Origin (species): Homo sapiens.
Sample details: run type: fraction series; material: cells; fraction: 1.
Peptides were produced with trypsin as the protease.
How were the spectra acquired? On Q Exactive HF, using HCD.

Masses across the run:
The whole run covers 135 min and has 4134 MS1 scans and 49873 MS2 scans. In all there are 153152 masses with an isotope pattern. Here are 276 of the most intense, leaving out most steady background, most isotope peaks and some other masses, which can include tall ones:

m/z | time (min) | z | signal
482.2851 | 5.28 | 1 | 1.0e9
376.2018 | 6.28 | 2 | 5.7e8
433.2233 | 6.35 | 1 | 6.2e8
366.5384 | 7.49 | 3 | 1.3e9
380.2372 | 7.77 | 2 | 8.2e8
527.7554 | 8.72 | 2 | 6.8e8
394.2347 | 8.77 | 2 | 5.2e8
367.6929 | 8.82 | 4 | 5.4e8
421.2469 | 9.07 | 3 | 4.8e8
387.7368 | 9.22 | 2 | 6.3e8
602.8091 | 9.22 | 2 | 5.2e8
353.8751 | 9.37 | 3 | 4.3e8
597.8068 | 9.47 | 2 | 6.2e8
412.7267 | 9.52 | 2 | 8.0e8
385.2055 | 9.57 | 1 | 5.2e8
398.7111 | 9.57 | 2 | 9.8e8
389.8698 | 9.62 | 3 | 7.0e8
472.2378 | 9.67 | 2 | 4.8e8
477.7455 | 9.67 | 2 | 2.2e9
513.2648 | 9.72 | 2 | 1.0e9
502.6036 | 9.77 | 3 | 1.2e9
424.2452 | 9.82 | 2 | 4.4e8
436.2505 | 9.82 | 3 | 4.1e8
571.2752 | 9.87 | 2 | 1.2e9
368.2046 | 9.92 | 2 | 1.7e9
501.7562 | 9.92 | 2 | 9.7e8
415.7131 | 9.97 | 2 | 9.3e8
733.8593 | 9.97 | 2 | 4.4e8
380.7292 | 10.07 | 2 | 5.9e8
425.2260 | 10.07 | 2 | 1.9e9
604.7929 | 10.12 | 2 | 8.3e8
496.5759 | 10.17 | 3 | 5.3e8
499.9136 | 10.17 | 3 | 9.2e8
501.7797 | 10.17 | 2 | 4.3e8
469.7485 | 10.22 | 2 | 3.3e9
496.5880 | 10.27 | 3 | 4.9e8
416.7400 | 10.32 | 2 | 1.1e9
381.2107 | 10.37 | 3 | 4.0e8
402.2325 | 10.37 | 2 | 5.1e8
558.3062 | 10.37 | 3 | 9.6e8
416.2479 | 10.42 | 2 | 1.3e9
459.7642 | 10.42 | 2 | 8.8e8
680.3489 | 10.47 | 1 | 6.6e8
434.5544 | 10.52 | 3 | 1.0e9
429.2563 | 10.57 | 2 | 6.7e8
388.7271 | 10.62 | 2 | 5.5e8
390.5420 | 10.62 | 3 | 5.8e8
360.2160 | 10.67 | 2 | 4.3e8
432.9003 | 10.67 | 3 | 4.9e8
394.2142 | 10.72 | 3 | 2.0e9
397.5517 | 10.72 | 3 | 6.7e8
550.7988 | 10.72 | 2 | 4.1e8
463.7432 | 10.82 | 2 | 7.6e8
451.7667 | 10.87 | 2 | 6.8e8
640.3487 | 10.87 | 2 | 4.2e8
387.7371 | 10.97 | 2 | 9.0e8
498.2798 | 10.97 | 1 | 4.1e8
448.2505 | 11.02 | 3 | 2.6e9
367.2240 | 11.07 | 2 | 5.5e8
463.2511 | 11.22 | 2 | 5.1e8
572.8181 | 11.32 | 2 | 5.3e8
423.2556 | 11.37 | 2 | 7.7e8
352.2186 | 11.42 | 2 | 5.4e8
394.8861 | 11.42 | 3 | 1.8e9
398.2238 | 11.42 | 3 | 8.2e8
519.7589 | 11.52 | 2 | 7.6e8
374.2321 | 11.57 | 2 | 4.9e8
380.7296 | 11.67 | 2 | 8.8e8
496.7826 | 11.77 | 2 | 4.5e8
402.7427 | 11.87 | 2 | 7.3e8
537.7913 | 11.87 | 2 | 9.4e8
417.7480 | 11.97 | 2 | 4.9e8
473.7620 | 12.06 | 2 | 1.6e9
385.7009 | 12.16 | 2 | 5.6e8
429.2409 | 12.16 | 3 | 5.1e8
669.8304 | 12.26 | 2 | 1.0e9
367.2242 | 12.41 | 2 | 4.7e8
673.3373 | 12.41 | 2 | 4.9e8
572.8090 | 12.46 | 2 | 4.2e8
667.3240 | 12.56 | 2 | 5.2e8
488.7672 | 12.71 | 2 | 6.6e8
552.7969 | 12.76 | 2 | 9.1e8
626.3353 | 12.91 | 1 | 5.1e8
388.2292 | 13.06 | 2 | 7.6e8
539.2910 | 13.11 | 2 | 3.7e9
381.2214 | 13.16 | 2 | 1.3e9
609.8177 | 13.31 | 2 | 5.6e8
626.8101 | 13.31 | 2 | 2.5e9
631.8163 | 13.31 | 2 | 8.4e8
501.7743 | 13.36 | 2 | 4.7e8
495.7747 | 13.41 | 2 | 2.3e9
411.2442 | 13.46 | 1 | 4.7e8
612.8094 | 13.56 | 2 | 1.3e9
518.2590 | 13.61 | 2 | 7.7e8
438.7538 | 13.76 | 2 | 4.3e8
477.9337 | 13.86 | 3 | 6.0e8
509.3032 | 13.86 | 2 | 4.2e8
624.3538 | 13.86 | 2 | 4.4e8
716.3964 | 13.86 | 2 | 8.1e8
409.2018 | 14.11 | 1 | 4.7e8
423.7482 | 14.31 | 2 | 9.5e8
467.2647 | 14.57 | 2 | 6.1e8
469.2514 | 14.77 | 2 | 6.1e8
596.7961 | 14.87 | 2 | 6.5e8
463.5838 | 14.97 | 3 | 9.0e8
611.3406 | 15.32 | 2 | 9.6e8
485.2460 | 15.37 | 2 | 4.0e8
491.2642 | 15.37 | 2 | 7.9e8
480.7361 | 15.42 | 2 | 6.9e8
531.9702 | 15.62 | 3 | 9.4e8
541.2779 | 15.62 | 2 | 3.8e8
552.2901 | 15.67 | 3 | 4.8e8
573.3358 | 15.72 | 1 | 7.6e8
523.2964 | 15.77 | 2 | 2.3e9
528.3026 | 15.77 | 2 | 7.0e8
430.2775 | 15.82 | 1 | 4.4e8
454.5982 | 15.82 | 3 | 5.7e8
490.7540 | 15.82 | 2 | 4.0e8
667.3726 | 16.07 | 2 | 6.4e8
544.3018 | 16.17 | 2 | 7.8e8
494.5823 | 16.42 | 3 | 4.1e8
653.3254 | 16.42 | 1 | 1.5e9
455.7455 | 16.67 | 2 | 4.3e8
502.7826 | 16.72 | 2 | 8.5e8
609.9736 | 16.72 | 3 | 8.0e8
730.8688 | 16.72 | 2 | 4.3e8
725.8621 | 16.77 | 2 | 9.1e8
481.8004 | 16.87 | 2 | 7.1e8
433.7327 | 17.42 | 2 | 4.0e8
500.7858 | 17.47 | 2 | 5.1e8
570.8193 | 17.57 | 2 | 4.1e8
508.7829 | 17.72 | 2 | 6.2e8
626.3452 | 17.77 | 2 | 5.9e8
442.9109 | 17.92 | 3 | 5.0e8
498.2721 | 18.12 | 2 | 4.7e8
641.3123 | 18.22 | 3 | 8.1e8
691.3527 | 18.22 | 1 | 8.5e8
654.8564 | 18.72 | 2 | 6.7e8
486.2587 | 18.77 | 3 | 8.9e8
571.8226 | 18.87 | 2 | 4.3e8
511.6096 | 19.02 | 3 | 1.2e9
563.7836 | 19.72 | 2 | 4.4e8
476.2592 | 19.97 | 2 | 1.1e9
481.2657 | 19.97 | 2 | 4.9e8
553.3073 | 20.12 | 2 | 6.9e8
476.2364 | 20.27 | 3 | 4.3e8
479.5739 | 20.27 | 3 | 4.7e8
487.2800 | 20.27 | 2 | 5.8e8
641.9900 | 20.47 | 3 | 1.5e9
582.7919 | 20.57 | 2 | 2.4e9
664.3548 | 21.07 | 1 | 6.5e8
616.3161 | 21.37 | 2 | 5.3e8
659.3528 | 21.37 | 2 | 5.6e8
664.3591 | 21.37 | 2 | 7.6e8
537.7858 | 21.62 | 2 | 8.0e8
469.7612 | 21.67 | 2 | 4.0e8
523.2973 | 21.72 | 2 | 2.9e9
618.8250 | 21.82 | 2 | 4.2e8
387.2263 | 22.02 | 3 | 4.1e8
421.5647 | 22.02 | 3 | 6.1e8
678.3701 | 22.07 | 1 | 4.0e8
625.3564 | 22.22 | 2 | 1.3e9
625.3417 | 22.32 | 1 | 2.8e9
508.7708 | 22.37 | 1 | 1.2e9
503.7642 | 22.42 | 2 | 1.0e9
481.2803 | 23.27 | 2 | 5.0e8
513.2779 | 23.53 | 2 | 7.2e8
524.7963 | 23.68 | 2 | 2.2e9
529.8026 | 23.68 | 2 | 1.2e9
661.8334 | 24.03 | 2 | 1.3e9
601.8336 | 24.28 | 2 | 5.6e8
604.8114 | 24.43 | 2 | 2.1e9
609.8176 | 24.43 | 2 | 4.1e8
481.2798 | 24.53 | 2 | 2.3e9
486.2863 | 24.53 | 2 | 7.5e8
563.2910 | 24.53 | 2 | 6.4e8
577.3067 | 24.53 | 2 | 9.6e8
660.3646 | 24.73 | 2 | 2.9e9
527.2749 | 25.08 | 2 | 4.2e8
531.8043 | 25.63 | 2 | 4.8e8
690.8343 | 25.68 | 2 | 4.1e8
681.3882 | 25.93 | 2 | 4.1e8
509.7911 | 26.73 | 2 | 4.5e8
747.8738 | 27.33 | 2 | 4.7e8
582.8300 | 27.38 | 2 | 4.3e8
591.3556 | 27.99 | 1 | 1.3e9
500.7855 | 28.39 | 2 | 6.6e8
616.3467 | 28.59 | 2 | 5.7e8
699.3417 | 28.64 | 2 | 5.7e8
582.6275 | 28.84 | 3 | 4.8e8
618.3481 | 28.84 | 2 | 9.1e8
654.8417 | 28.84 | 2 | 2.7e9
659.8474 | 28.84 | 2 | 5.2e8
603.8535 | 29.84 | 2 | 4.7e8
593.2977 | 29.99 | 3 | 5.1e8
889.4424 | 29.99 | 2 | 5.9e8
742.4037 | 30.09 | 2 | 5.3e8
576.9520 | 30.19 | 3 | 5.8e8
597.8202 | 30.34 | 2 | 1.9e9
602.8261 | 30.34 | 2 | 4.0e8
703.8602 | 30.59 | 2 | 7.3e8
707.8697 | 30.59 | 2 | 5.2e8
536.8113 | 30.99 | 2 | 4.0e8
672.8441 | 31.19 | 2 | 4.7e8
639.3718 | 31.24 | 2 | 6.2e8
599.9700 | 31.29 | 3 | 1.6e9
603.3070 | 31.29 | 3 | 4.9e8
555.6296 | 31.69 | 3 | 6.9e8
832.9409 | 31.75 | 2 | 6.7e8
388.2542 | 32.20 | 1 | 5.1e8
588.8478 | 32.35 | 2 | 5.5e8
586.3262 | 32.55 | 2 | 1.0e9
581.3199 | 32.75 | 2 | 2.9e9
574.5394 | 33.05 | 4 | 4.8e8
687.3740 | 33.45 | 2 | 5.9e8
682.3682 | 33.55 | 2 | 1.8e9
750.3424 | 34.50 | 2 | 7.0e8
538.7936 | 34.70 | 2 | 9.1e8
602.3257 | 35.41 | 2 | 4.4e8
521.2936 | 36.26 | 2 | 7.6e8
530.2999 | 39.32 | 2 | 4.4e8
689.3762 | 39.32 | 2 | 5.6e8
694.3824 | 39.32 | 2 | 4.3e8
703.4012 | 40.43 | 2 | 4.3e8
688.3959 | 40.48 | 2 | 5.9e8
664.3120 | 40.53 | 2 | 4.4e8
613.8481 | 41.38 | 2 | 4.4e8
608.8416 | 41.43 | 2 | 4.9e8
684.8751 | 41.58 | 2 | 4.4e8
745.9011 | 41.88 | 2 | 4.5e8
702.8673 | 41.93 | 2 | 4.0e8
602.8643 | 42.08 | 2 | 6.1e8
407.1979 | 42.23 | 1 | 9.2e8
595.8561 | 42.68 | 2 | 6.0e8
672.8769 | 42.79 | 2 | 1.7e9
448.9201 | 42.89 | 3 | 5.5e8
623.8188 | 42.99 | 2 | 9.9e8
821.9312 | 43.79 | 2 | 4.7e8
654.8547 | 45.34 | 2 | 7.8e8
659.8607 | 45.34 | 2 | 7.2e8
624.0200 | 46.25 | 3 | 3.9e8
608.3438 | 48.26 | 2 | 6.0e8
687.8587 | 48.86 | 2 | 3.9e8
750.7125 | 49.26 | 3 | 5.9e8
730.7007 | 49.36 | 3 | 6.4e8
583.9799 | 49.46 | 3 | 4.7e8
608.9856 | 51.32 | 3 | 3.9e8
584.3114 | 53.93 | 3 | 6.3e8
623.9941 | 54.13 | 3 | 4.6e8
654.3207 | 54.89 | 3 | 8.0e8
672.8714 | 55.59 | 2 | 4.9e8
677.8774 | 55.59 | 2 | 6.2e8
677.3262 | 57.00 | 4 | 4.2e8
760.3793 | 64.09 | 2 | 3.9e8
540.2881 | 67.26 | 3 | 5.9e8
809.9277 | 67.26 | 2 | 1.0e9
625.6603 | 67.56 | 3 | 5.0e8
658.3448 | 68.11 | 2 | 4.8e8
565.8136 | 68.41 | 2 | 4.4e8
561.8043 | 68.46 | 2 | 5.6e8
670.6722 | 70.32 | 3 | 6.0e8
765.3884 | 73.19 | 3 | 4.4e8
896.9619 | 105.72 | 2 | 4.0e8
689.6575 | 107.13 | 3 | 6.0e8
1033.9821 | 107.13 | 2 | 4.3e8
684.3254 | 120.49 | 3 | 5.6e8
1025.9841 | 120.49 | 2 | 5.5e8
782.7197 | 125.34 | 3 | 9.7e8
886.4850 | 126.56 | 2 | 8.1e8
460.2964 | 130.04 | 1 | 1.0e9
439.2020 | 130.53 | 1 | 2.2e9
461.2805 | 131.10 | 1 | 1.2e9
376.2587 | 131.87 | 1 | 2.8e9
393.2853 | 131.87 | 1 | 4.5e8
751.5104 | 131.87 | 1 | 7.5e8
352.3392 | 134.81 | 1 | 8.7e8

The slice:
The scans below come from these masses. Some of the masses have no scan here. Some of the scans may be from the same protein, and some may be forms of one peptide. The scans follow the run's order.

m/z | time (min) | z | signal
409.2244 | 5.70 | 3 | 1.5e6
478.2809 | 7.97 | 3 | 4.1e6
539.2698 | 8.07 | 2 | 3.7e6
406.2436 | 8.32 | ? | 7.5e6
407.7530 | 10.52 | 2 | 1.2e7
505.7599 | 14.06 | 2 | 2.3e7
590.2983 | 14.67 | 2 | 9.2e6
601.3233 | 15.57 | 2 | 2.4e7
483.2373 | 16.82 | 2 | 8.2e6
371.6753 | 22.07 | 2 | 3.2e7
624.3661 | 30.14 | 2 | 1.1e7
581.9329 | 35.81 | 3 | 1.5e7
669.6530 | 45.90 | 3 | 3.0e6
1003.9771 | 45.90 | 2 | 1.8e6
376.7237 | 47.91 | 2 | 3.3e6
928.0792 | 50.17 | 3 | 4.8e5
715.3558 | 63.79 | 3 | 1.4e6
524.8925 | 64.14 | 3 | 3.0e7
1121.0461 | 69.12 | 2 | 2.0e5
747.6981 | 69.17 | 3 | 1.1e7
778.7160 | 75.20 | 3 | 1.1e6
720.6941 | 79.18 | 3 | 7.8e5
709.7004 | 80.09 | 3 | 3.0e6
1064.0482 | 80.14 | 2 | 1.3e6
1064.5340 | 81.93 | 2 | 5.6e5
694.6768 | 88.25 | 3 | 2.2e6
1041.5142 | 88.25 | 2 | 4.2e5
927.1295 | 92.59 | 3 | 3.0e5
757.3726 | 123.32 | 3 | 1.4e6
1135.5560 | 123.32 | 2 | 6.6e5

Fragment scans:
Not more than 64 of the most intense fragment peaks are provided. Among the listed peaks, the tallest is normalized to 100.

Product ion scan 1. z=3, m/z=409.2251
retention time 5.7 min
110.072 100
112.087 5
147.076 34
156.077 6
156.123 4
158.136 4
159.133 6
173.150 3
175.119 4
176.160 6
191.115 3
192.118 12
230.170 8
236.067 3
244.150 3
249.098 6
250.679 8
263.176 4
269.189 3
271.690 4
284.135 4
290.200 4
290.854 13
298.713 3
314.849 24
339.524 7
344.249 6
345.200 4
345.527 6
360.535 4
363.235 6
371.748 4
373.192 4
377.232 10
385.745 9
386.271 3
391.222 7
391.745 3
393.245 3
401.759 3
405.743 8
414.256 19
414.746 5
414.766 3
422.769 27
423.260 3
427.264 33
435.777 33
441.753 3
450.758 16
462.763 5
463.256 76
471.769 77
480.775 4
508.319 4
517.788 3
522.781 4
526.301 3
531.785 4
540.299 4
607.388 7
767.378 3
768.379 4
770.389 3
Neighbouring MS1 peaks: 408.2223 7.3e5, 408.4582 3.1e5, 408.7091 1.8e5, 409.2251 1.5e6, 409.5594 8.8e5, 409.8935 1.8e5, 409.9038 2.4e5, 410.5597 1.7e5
Peptide: (tmt)-RRVEGDHQ
Reliability: very high
Ions assigned:
110.072,imm. H
112.087,imm. R-17
147.076,y1
230.170,tag ion
263.176,b2-17^2+
271.690,b2^2+
284.135,y2
377.232,b4-17^2+
385.745,b4^2+
386.271,b1
405.743,b5-17^2+
414.256,b5^2+
462.763,b6-18^2+
463.256,b6-17^2+
471.769,b6^2+
531.785,b7-17^2+
540.299,b7^2+

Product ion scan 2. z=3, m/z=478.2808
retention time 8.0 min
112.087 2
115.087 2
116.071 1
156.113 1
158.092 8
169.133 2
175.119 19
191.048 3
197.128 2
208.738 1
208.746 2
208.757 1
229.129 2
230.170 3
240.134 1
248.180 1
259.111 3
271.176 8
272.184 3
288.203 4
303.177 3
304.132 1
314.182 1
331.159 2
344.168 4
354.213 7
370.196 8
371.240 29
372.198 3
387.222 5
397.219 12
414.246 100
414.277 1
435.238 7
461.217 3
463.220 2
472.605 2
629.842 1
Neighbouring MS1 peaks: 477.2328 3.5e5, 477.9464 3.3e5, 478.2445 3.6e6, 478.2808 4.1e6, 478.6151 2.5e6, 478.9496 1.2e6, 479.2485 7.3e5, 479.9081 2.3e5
Peptide: (tmt)-RK(tmt)EEEQR
Reliability: low
Ions assigned:
112.087,imm. R-17
158.092,y1-17
175.119,y1
230.170,tag ion
303.177,y2
472.605,parent-17^3+

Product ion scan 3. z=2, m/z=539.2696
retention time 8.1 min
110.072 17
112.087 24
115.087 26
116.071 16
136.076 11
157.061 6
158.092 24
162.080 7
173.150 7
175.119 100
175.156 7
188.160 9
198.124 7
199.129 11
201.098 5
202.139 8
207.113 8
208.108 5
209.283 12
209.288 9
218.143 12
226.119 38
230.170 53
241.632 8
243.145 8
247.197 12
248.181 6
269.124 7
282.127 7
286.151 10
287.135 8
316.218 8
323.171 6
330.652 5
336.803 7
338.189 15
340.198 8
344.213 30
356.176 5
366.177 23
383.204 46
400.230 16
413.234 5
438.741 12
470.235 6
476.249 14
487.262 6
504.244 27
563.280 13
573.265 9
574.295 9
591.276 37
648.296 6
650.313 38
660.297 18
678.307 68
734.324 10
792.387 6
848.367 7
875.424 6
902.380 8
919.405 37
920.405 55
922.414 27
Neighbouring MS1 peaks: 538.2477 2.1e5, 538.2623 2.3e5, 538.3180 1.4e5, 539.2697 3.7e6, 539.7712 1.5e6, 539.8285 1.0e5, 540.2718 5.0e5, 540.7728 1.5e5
Peptide: (tmt)-NC(cam)SSPQR
Reliability: very high
Ions assigned:
112.087,imm. R-17
158.092,y1-17
175.119,y1
198.124,internal-PQ-28
226.119,internal-PQ
230.170,tag ion
286.151,y2-17
316.218,a1
344.213,b1
383.204,y3-17
400.230,y3
470.235,y4-17
476.249,a2
487.262,y4
504.244,b2
563.280,a3
573.265,b3-18
574.295,y5
591.276,b3
650.313,a4
660.297,b4-18
678.307,b4
734.324,y6

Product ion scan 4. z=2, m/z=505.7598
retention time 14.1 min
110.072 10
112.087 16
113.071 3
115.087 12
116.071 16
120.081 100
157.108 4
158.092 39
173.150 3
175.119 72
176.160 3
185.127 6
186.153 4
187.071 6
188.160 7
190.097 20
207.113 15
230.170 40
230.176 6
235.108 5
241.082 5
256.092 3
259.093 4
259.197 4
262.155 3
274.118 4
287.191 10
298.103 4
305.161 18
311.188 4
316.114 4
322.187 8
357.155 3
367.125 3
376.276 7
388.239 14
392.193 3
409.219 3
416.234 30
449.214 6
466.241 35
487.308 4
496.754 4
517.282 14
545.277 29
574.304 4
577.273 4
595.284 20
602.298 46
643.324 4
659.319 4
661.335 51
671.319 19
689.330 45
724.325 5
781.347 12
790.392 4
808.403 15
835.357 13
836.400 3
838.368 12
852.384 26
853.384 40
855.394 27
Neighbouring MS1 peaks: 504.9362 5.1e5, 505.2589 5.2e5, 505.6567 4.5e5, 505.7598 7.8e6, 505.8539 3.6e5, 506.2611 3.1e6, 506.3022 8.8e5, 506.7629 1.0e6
Peptide: (tmt)-GEEGSFR
Reliability: very high
Ions assigned:
112.087,imm. R-17
120.081,imm. F
157.108,y1-18
158.092,y1-17
175.119,y1
187.071,internal-EG
207.113,internal-SF-28
230.170,tag ion
235.108,internal-SF
241.082,internal-EE-18
259.093,internal-EE
259.197,a1
287.191,b1
298.103,internal-EEG-18
305.161,y2-17
316.114,internal-EEG
322.187,y2
388.239,a2
392.193,y3-17
409.219,y3
416.234,b2
449.214,y4-17
466.241,y4
496.754,parent-18^2+
517.282,a3
545.277,b3
574.304,a4
577.273,y5-18
595.284,y5
602.298,b4
661.335,a5
671.319,b5-18
689.330,b5
724.325,y6
808.403,a6
836.400,b6

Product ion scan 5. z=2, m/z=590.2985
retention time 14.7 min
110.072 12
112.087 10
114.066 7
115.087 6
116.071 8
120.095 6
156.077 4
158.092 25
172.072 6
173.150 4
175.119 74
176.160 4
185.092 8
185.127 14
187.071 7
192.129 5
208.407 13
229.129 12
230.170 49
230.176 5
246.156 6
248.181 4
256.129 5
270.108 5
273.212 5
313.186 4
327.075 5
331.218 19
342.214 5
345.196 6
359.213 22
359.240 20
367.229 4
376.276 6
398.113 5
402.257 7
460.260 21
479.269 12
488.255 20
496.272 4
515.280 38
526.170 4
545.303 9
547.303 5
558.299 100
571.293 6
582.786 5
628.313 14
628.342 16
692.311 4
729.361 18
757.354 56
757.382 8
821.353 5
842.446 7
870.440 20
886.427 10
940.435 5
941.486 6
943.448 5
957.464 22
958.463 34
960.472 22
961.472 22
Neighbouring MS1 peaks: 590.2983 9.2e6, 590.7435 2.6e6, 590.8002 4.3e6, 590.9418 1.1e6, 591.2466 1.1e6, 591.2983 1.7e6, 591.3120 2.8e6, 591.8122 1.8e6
Peptide: (tmt)-EEM(ox)GELAR
Reliability: very high
Ions assigned:
112.087,imm. R-17
158.092,y1-17
175.119,y1
229.129,y2-17
230.170,tag ion
246.156,y2
331.218,a1
342.214,y3-17
359.213,b1
359.240,y3
460.260,a2
488.255,b2
545.303,y5
558.299,parent-64^2+
571.293,b3-64
628.313,b4-64
628.342,y6-64
692.311,b4
757.354,b5-64
757.382,y7-64
821.353,b5
870.440,b6-64

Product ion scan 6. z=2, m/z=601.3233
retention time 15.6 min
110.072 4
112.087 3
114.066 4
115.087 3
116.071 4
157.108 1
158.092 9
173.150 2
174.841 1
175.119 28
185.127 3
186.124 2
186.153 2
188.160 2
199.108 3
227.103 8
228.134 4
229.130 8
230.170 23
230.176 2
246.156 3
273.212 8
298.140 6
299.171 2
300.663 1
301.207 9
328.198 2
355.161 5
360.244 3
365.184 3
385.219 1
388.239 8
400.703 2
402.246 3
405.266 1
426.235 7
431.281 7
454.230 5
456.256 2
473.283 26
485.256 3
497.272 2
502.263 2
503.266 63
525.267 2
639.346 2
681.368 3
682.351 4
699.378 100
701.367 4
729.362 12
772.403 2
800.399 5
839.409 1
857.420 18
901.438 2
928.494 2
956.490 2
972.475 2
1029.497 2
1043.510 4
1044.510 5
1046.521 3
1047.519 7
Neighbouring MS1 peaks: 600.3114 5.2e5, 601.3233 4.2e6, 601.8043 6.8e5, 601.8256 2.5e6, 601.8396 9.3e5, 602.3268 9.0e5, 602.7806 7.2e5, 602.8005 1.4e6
Peptide: (tmt)-ASDPEAGVAR
Reliability: very high
Ions assigned:
112.087,imm. R-17
157.108,y1-18
158.092,y1-17
175.119,y1
199.108,internal-PE-28
227.103,internal-PE
228.134,internal-AGV
229.130,y2-17
230.170,tag ion
246.156,y2
273.212,a1
298.140,internal-PEA
299.171,internal-AGVA
301.207,b1
328.198,y3-17
355.161,internal-PEAG
360.244,a2
385.219,y4-17
388.239,b2
402.246,y4
454.230,internal-PEAGV
456.256,y5-17
473.283,y5
485.256,b3-18
503.266,b3
525.267,internal-PEAGVA
681.368,y7-18
682.351,y7-17
699.378,y7
701.367,a5
729.362,b5
772.403,a6
800.399,b6
839.409,b7-18
857.420,b7
901.438,y9
928.494,a8
956.490,b8

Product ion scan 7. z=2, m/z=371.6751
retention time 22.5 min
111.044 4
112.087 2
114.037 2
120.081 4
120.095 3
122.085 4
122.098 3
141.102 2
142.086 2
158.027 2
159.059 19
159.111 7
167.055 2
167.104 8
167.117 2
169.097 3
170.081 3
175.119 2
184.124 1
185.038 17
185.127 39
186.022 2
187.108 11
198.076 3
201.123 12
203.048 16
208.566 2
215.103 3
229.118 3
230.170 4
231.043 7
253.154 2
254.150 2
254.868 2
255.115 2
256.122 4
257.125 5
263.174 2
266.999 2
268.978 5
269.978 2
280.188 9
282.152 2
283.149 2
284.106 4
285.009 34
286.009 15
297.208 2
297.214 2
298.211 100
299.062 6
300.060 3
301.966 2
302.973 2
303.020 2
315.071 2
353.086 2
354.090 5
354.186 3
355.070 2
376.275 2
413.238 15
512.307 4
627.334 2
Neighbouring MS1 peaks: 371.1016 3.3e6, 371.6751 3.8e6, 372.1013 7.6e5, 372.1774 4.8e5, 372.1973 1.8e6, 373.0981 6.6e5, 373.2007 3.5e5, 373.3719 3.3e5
Peptide: not identified

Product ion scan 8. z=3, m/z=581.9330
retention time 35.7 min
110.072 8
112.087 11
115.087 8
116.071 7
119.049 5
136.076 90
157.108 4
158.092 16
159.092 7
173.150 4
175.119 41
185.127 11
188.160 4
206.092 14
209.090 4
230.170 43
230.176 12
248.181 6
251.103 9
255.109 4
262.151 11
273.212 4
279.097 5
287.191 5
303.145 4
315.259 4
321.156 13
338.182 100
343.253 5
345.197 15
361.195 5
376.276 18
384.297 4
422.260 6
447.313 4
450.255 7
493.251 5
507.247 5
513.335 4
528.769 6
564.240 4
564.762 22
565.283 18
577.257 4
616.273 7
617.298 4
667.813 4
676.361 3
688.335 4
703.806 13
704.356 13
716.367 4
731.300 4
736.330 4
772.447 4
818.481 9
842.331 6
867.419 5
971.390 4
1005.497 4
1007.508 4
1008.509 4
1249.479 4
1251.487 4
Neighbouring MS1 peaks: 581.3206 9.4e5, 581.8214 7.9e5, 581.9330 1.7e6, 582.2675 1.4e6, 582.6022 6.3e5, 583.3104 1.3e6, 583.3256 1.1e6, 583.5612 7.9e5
Peptide: (tmt)-GYDRYEDYDYR
Reliability: very high
Ions assigned:
112.087,imm. R-17
136.076,imm. Y
157.108,y1-18
158.092,y1-17
175.119,y1
230.170,tag ion
251.103,internal-YD-28
279.097,internal-YD
287.191,b1
321.156,y2-17
338.182,y2
361.195,b4^2+
422.260,a2
450.255,b2
507.247,b6^2+
564.240,internal-DRYE
564.762,b7^2+
565.283,b3
616.273,y4
703.806,b9^2+
704.356,b4-17
731.300,y5
842.331,y6-18
867.419,b5-17

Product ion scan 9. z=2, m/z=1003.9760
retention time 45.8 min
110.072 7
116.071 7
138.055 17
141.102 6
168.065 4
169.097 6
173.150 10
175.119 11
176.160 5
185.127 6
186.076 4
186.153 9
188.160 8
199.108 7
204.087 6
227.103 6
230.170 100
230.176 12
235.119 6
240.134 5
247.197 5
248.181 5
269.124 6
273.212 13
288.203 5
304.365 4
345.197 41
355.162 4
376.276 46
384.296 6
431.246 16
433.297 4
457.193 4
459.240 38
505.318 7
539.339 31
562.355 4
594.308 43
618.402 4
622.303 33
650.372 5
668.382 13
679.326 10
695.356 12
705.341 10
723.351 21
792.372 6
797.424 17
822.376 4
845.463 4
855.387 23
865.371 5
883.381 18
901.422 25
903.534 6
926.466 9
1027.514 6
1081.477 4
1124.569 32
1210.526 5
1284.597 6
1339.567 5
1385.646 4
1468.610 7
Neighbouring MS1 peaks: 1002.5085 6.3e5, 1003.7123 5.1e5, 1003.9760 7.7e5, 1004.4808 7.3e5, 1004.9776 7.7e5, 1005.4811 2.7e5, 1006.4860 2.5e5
Peptide: (tmt)-DNYTC(cam)PTEEEYK(tmt)
Reliability: very high
Ions assigned:
199.108,internal-PT
230.170,tag ion
345.197,b1
376.276,y1
431.246,a2
457.193,internal-PTEE
459.240,b2
539.339,y2
594.308,a3
622.303,b3
650.372,y3-18
668.382,y3
695.356,a4
705.341,b4-18
723.351,b4
797.424,y4
855.387,a5
865.371,b5-18
883.381,b5
926.466,y5
1027.514,y6
1081.477,b7
1124.569,y7
1210.526,b8
1284.597,y8
1339.567,b9
1385.646,y9
1468.610,b10

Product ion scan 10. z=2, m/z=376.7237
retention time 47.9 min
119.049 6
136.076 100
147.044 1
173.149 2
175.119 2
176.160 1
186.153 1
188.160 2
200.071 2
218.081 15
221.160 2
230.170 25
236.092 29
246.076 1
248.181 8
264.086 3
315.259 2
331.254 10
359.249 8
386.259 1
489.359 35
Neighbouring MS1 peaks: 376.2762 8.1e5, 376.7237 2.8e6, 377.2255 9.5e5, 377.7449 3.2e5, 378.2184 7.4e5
Peptide: unidentified

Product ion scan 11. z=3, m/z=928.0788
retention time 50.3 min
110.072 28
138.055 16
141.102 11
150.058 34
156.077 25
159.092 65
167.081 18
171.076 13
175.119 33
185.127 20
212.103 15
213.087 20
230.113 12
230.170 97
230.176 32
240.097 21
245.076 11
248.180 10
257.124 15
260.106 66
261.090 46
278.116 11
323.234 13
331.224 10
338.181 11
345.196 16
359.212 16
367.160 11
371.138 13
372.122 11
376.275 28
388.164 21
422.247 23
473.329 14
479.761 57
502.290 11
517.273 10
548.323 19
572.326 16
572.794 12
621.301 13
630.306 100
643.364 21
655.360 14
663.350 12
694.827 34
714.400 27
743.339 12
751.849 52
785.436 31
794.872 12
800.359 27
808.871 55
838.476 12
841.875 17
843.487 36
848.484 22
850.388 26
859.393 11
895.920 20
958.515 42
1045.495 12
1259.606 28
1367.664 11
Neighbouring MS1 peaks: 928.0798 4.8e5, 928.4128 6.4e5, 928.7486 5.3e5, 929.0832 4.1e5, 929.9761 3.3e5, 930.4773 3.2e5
Peptide: (tmt)-LRTQDDGEDENNTWNGNSTQQM
Reliability: high
Ions assigned:
150.058,y1
159.092,imm. W
212.103,internal-TQ-18
230.113,internal-TQ
230.170,tag ion
245.076,internal-ED
257.124,internal-QQ
260.106,y2-18
261.090,y2-17
278.116,y2
388.164,y3-18
422.247,b5^2+
479.761,b6^2+
572.794,b8^2+
621.301,b9-18^2+
630.306,b9^2+
694.827,b10^2+
743.339,b11-17^2+
751.849,b11^2+
800.359,b12-17^2+
808.871,b12^2+
843.487,b5
850.388,b13-18^2+
859.393,b13^2+
958.515,b6
1259.606,b9

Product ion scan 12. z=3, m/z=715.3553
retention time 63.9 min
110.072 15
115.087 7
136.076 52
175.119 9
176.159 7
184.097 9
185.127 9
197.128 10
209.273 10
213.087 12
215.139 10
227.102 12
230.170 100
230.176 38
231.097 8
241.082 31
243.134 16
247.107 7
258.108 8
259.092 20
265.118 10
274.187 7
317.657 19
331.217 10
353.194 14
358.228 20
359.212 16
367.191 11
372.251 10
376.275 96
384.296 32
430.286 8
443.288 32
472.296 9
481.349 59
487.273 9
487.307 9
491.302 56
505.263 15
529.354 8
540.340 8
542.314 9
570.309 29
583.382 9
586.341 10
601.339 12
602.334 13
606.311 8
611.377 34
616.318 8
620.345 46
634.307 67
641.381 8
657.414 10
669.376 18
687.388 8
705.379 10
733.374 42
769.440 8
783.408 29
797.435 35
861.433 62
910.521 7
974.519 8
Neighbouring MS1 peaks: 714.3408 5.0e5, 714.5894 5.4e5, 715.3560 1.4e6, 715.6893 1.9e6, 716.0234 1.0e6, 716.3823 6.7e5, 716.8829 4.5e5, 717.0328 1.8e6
Peptide: (tmt)-QM(ox)EVQLEEEYEDK(tmt)
Reliability: very high
Ions assigned:
136.076,imm. Y
230.170,tag ion
358.228,b1
376.275,y1
491.302,y2
505.263,b2
570.309,b3-64
602.334,y3-18
606.311,a3
620.345,y3
634.307,b3
669.376,b4-64
705.379,a4
733.374,b4
783.408,y4
797.435,b5-64
861.433,b5
910.521,b6-64
974.519,b6

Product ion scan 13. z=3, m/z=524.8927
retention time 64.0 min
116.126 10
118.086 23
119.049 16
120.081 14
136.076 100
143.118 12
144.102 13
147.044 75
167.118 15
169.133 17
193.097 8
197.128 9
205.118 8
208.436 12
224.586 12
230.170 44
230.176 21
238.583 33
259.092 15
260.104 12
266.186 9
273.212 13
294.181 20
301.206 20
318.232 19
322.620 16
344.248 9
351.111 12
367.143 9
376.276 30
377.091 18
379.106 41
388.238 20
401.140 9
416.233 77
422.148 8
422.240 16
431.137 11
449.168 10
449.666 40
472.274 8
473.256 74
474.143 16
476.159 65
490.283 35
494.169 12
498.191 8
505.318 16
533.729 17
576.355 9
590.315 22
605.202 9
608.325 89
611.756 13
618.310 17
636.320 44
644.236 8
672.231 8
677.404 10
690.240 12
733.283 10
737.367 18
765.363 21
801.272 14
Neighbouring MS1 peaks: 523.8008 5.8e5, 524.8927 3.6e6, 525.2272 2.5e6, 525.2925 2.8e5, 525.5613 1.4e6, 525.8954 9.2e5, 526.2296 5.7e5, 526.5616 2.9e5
Peptide: no reliable match

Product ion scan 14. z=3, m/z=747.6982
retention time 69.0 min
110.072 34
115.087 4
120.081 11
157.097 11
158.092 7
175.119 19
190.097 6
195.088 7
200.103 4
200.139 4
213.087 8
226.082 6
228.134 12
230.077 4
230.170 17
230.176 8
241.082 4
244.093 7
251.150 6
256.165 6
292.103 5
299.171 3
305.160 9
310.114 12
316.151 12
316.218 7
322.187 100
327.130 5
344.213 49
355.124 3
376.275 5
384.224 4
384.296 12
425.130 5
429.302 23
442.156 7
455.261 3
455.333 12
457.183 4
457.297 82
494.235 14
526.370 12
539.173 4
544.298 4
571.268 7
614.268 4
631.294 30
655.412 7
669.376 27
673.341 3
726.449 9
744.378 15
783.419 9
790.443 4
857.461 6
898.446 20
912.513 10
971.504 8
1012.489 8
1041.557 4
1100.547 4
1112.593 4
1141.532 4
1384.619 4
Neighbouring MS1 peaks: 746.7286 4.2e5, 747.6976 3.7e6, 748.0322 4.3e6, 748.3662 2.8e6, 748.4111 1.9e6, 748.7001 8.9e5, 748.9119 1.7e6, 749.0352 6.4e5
Peptide: (tmt)-NLPDNDNEENLIHGDFR
Reliability: very high
Ions assigned:
110.072,imm. H
120.081,imm. F
158.092,y1-17
175.119,y1
195.088,internal-HG
200.139,internal-NL-28
213.087,internal-PD
226.082,internal-NE-18
228.134,internal-NL
230.077,internal-DN
230.170,tag ion
244.093,internal-NE
251.150,internal-IH
305.160,y2-17
310.114,internal-HGD
316.151,y5^2+
316.218,a1
322.187,y2
327.130,internal-PDN
344.213,b1
429.302,a2
442.156,internal-PDND
457.183,internal-HGDF
457.297,b2
494.235,y4
614.268,y5-17
631.294,y5
669.376,b4
744.378,y6
783.419,b5
857.461,y7
898.446,b6
971.504,y8
1012.489,b7
1100.547,y9
1141.532,b8
1384.619,b10

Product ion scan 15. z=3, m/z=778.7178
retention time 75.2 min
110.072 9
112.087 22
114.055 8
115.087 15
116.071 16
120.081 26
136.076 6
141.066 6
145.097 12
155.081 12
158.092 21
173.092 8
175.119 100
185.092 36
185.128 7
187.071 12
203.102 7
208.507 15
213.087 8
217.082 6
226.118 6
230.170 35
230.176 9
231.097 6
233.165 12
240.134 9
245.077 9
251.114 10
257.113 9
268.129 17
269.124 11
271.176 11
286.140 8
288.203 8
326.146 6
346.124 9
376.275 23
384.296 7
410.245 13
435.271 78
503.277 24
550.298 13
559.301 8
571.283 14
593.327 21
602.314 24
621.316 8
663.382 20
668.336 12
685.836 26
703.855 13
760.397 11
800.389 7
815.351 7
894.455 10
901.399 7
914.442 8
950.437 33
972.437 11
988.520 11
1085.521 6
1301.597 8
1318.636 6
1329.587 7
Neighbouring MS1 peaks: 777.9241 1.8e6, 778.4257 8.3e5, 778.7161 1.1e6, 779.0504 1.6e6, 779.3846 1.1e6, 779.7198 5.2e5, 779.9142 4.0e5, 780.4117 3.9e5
Peptide: (ac)-AATEDERLAGSGEGERLDFLR
Reliability: very high
Ions assigned:
112.087,imm. R-17
114.055,b1
120.081,imm. F
145.097,internal-AT-28
155.081,internal-AT-18
158.092,y1-17
173.092,internal-AT
175.119,y1
185.092,b2
185.128,internal-LA
187.071,internal-GE
203.102,internal-TE-28
213.087,internal-TE-18
217.082,internal-ED-28
231.097,internal-TE
245.077,internal-ED
268.129,b3-18
271.176,y2-17
286.140,b3
288.203,y2
346.124,internal-TED
410.245,y6^2+
435.271,y3
503.277,y8^2+
550.298,y4
663.382,y5
668.336,y12^2+
703.855,y13^2+
760.397,y14^2+
815.351,b7
894.455,y16-17^2+
950.437,b18^2+
988.520,y8-17
1301.597,a13
1318.636,y12-17
1329.587,b13

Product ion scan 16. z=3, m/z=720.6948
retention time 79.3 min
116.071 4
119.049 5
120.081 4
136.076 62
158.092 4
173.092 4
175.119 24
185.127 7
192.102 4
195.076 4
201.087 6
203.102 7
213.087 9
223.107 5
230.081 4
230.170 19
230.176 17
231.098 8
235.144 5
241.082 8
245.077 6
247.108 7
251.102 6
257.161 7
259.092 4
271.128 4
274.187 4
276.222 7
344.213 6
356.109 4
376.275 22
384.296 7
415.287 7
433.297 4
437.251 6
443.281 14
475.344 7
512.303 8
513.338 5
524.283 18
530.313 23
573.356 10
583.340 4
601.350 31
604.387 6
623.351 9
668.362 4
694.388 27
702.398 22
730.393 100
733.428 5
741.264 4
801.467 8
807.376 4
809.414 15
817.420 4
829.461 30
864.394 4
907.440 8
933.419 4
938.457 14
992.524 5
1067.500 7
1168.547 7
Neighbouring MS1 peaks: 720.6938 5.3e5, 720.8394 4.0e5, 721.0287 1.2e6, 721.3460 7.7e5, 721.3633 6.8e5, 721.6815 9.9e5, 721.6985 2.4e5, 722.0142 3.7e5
Peptide: (tmt)-GGVSAEVYTEEDAVSYVR
Reliability: very high
Ions assigned:
136.076,imm. Y
158.092,y1-17
173.092,internal-AE-28
175.119,y1
201.087,internal-AE
203.102,internal-TE-28
213.087,internal-TE-18
223.107,internal-SY-28
230.170,tag ion
231.098,internal-TE
241.082,internal-EE-18
245.077,internal-ED
251.102,internal-SY
257.161,y2-17
259.092,internal-EE
274.187,y2
344.213,b2
415.287,a3
437.251,y3
443.281,b3
512.303,b4-18
524.283,y4
530.313,b4
573.356,a5
583.340,b5-18
601.350,b5
623.351,y5
694.388,y6
702.398,a6
730.393,b6
801.467,a7
807.376,y14-17^2+
809.414,y7
829.461,b7
938.457,y8
992.524,b8
1067.500,y9
1168.547,y10

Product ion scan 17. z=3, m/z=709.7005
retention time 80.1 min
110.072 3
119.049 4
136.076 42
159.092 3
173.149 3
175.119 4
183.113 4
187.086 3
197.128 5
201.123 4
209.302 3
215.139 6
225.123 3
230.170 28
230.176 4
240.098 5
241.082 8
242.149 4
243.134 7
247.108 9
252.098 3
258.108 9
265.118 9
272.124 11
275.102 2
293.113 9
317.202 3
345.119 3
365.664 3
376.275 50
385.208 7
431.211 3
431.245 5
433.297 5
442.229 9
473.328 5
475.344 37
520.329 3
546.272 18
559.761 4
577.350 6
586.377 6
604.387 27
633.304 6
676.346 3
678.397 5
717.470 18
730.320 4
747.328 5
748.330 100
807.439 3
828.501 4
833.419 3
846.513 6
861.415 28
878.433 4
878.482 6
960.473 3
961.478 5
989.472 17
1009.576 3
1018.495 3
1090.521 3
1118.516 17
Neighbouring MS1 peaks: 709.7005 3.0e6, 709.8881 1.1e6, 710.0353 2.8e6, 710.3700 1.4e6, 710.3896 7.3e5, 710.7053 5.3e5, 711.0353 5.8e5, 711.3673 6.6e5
Peptide: (tmt)-SNDSDLQEYELEVK(tmt)
Reliability: very high
Ions assigned:
136.076,imm. Y
215.139,internal-EL-28
225.123,internal-EL-18
230.170,tag ion
240.098,internal-QE-18
242.149,internal-LQ
243.134,internal-EL
258.108,internal-QE
265.118,internal-EY-28
275.102,internal-EY-18
293.113,internal-EY
317.202,b1
376.275,y1
431.245,b2
475.344,y2
546.272,b3
586.377,y3-18
604.387,y3
633.304,b4
717.470,y4
730.320,b5-18
748.330,b5
828.501,y5-18
833.419,a6
846.513,y5
861.415,b6
961.478,a7
989.472,b7
1009.576,y6
1090.521,a8
1118.516,b8

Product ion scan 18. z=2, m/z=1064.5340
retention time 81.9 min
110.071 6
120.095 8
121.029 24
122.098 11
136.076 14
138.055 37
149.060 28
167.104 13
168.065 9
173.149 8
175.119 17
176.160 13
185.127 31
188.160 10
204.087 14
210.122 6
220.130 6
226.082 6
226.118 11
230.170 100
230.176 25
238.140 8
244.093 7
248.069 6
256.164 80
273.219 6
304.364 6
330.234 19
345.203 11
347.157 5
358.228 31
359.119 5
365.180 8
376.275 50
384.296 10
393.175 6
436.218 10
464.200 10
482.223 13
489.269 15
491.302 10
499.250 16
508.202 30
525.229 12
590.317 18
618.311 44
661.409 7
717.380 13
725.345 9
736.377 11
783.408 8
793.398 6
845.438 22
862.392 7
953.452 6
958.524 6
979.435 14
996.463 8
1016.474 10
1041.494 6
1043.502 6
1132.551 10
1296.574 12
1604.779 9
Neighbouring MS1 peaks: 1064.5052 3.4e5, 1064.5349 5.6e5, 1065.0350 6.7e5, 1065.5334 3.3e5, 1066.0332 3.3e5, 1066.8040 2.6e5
Relative to scan 12, this peptide measures about 15.99 Da lighter. The peaks in common include that scan's b1, y1, y2 and y4. Shifted by that mass: that scan's b2 to 489.269, b3 to 618.311, b4 to 717.380, b5 to 845.438, b6 to 958.524.
Peptide: (tmt)-QMEVQLEEEYEDK(tmt)
Reliability: very high
Ions assigned:
136.076,imm. Y
230.170,tag ion
330.234,a1
358.228,b1
376.275,y1
489.269,b2
491.302,y2
590.317,a3
618.311,b3
717.380,b4
783.408,y4
845.438,b5
958.524,b6
1041.494,y6

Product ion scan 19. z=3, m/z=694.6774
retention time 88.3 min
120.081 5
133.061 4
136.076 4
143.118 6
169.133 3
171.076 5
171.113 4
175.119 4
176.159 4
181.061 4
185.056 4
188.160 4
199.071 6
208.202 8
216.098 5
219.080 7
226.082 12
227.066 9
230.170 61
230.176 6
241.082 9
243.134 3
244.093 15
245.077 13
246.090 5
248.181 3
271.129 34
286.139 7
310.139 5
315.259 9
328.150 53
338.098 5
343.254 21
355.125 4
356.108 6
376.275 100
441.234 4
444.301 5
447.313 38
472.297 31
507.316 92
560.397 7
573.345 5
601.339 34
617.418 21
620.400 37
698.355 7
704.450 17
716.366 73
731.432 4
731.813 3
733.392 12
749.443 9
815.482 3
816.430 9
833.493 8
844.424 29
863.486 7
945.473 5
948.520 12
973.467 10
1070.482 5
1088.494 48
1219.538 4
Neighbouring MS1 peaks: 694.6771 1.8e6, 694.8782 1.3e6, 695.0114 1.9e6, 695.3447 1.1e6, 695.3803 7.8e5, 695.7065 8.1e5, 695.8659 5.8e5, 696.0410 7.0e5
Peptide: (tmt)-LEEDQEDMNELMK(tmt)
Reliability: very high
Ions assigned:
216.098,internal-DQ-28
227.066,internal-ED-18
230.170,tag ion
243.134,internal-EL
244.093,internal-DQ
245.077,internal-ED
246.090,internal-MN
315.259,a1
343.254,b1
376.275,y1
444.301,a2
472.297,b2
507.316,y2
573.345,a3
601.339,b3
620.400,y3
698.355,b4-18
716.366,b4
731.432,y4-18
749.443,y4
816.430,a5
844.424,b5
863.486,y5
945.473,a6
973.467,b6
1070.482,b7-18
1088.494,b7
1219.538,b8

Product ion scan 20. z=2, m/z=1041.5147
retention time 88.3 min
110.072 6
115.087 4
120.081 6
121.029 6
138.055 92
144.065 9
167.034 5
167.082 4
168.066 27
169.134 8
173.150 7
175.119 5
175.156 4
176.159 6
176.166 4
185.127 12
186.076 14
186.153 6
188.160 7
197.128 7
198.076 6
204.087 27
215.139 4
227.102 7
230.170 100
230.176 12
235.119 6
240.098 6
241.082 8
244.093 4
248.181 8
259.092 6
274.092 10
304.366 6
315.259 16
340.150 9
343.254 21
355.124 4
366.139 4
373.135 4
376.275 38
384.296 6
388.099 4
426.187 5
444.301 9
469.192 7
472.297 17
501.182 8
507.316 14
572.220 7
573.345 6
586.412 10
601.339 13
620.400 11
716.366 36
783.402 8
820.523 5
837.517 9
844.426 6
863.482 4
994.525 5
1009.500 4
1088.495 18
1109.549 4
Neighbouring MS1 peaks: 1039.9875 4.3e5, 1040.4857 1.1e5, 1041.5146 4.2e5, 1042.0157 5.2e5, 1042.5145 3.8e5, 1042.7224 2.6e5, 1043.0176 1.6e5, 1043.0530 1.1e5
The same neutral mass as scan 19, in a different charge state and at about the same time. Shared peaks include scan 19's b3, b4, b5, b7, y1, y2, y3 and y5.
Peptide: (tmt)-LEEDQEDMNELMK(tmt)
Reliability: very high
Ions assigned:
230.170,tag ion
315.259,a1
343.254,b1
355.124,internal-EDQ-18
373.135,internal-EDQ
376.275,y1
444.301,a2
472.297,b2
507.316,y2
573.345,a3
601.339,b3
620.400,y3
716.366,b4
844.426,b5
863.482,y5
994.525,y6
1088.495,b7
1109.549,y7

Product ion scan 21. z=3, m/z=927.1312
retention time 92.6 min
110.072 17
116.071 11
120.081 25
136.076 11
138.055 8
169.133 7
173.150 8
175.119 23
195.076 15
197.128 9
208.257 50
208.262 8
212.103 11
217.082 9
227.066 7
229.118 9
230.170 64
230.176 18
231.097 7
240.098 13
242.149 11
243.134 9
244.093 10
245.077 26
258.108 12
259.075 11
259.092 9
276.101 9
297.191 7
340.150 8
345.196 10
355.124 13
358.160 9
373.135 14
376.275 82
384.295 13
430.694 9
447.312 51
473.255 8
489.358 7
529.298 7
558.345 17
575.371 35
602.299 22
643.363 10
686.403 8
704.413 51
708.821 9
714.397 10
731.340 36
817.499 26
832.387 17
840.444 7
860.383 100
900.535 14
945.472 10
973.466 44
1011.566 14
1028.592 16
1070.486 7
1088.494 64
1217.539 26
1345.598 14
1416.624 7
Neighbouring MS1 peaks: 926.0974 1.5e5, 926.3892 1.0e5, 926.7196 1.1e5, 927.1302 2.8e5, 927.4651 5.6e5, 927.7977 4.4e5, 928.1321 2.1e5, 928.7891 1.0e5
Peptide: (tmt)-DQEEELDEQAGTIQM(ox)LEQAK(tmt)
Reliability: very high
Ions assigned:
217.082,internal-DE-28
227.066,internal-DE-18
229.118,internal-LD
230.170,tag ion
231.097,internal-EE-28
240.098,internal-QE-18
242.149,internal-IQ
243.134,internal-EL
245.077,internal-DE
258.108,internal-QE
259.092,internal-EE
276.101,internal-QM(ox)
340.150,internal-ELD-18
345.196,b1
355.124,internal-DEQ-18
358.160,internal-ELD
373.135,internal-DEQ
376.275,y1
447.312,y2
473.255,b2
558.345,y3-17
575.371,y3
602.299,b3
686.403,y4-18
704.413,y4
731.340,b4
817.499,y5
832.387,a5
860.383,b5
900.535,y6-64
945.472,a6
973.466,b6
1028.592,y7-64
1070.486,b7-18
1088.494,b7
1217.539,b8
1345.598,b9
1416.624,b10

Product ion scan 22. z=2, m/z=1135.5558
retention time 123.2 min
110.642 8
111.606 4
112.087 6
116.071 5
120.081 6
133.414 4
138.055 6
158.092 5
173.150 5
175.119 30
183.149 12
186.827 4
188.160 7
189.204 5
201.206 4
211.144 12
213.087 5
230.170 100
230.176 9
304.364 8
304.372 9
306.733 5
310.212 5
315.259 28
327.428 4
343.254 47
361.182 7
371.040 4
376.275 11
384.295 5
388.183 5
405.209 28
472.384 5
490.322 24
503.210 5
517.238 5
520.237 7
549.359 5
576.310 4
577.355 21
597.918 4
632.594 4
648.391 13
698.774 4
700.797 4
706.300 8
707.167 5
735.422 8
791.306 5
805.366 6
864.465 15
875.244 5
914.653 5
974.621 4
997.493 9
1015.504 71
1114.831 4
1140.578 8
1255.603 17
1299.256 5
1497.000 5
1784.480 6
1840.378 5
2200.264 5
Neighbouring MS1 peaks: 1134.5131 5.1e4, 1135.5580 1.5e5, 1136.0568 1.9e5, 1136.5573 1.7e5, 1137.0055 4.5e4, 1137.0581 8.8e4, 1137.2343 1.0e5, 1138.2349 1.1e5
Peptide: (tmt)-LFSASEFEDPLVGEDTER
Reliability: very high
Ions assigned:
112.087,imm. R-17
120.081,imm. F
158.092,y1-17
175.119,y1
183.149,internal-PL-28
211.144,internal-PL
213.087,internal-DP
230.170,tag ion
310.212,internal-PLV
315.259,a1
343.254,b1
388.183,y3-17
405.209,y3
490.322,b2
503.210,y4-17
520.237,y4
549.359,a3
577.355,b3
648.391,b4
706.300,y6
735.422,b5
805.366,y7
864.465,b6
997.493,y9-18
1015.504,y9
1140.578,b8
1255.603,b9

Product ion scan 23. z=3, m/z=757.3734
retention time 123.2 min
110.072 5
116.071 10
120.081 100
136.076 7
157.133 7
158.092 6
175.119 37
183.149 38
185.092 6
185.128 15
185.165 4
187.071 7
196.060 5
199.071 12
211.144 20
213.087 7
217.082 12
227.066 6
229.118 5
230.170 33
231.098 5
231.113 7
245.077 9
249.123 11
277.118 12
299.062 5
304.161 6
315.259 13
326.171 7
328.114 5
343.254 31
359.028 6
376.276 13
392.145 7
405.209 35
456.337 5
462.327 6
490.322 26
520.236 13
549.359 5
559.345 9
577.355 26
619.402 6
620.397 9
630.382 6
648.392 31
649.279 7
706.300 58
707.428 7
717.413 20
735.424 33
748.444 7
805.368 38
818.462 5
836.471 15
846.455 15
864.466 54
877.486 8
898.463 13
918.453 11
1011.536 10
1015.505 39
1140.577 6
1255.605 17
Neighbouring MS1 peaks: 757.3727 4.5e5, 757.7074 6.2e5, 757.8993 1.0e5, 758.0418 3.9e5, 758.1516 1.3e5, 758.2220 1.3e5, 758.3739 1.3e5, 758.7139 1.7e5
The same neutral mass as scan 22, in a different charge state and at about the same time. Recurring here: scan 22's b8, b9, y1, y3, y4, y6, y7 and y9.
Peptide: (tmt)-LFSASEFEDPLVGEDTER
Reliability: very high
Ions assigned:
120.081,imm. F
158.092,y1-17
175.119,y1
183.149,internal-PL-28
185.092,internal-DP-28
187.071,internal-GE
199.071,internal-SE-18
211.144,internal-PL
213.087,internal-DP
217.082,internal-SE
227.066,internal-ED-18
230.170,tag ion
231.098,internal-TE
245.077,internal-ED
249.123,internal-EF-28
277.118,internal-EF
304.161,y2
315.259,a1
326.171,internal-DPL
343.254,b1
392.145,internal-FED
405.209,y3
462.327,a2
490.322,b2
520.236,y4
549.359,a3
559.345,b3-18
577.355,b3
620.397,a4
630.382,b4-18
648.392,b4
649.279,y5
706.300,y6
707.428,a5
717.413,b5-18
735.424,b5
805.368,y7
836.471,a6
846.455,b6-18
864.466,b6
918.453,y8
1011.536,b7
1015.505,y9
1140.577,b8
1255.605,b9

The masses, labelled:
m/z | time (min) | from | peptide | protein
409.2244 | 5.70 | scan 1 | (tmt)-RRVEGDHQ | TMOD3
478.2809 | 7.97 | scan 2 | (tmt)-RK(tmt)EEEQR (only a guess) | UBXN4, if the peptide is right
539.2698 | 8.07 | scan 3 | (tmt)-NC(cam)SSPQR | MYLK
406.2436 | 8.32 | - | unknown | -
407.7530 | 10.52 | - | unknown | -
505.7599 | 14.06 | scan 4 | (tmt)-GEEGSFR | MYO18A
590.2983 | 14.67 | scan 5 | (tmt)-EEM(ox)GELAR | MYO18A
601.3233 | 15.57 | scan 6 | (tmt)-ASDPEAGVAR | DDX56
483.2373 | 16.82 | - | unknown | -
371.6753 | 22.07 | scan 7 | unknown | -
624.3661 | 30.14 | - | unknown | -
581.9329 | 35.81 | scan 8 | (tmt)-GYDRYEDYDYR | TRA2A
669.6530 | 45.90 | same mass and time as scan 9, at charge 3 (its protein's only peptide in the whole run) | (tmt)-DNYTC(cam)PTEEEYK(tmt) | GGPS1 (rests on one peptide)
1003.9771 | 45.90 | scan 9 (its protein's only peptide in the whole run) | (tmt)-DNYTC(cam)PTEEEYK(tmt) | GGPS1 (rests on one peptide)
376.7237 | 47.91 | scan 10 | unknown | -
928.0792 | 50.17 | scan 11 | (tmt)-LRTQDDGEDENNTWNGNSTQQM | UBXN4
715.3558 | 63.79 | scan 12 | (tmt)-QM(ox)EVQLEEEYEDK(tmt) | MYO18A
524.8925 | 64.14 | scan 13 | unknown | -
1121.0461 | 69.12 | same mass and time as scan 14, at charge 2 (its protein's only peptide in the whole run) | (tmt)-NLPDNDNEENLIHGDFR | ACAD11 (rests on one peptide)
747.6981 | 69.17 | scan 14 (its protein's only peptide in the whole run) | (tmt)-NLPDNDNEENLIHGDFR | ACAD11 (rests on one peptide)
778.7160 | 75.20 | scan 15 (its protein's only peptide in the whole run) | (ac)-AATEDERLAGSGEGERLDFLR | PGGT1B (rests on one peptide)
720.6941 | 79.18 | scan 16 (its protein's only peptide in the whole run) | (tmt)-GGVSAEVYTEEDAVSYVR | PRKAR1B (rests on one peptide)
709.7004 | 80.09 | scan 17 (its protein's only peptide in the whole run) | (tmt)-SNDSDLQEYELEVK(tmt) | FNDC3B (rests on one peptide)
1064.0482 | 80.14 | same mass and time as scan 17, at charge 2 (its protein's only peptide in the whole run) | (tmt)-SNDSDLQEYELEVK(tmt) | FNDC3B (rests on one peptide)
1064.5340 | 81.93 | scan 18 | (tmt)-QMEVQLEEEYEDK(tmt) | MYO18A
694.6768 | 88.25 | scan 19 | (tmt)-LEEDQEDMNELMK(tmt) | MYO18A
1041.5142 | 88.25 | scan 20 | (tmt)-LEEDQEDMNELMK(tmt) | MYO18A
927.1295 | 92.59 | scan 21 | (tmt)-DQEEELDEQAGTIQM(ox)LEQAK(tmt) | MYO18A
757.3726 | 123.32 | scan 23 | (tmt)-LFSASEFEDPLVGEDTER | FDFT1
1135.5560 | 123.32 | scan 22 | (tmt)-LFSASEFEDPLVGEDTER | FDFT1

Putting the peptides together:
- Scans 4, 5, 12, 18, 19, 20 and 21: 5 peptides of Unconventional myosin-XVIIIa (MYO18A, Q92614). These scans cover residues 108-114, 1553-1572, 1610-1622, 1748-1760 and 1885-1892 of its 2054 residues.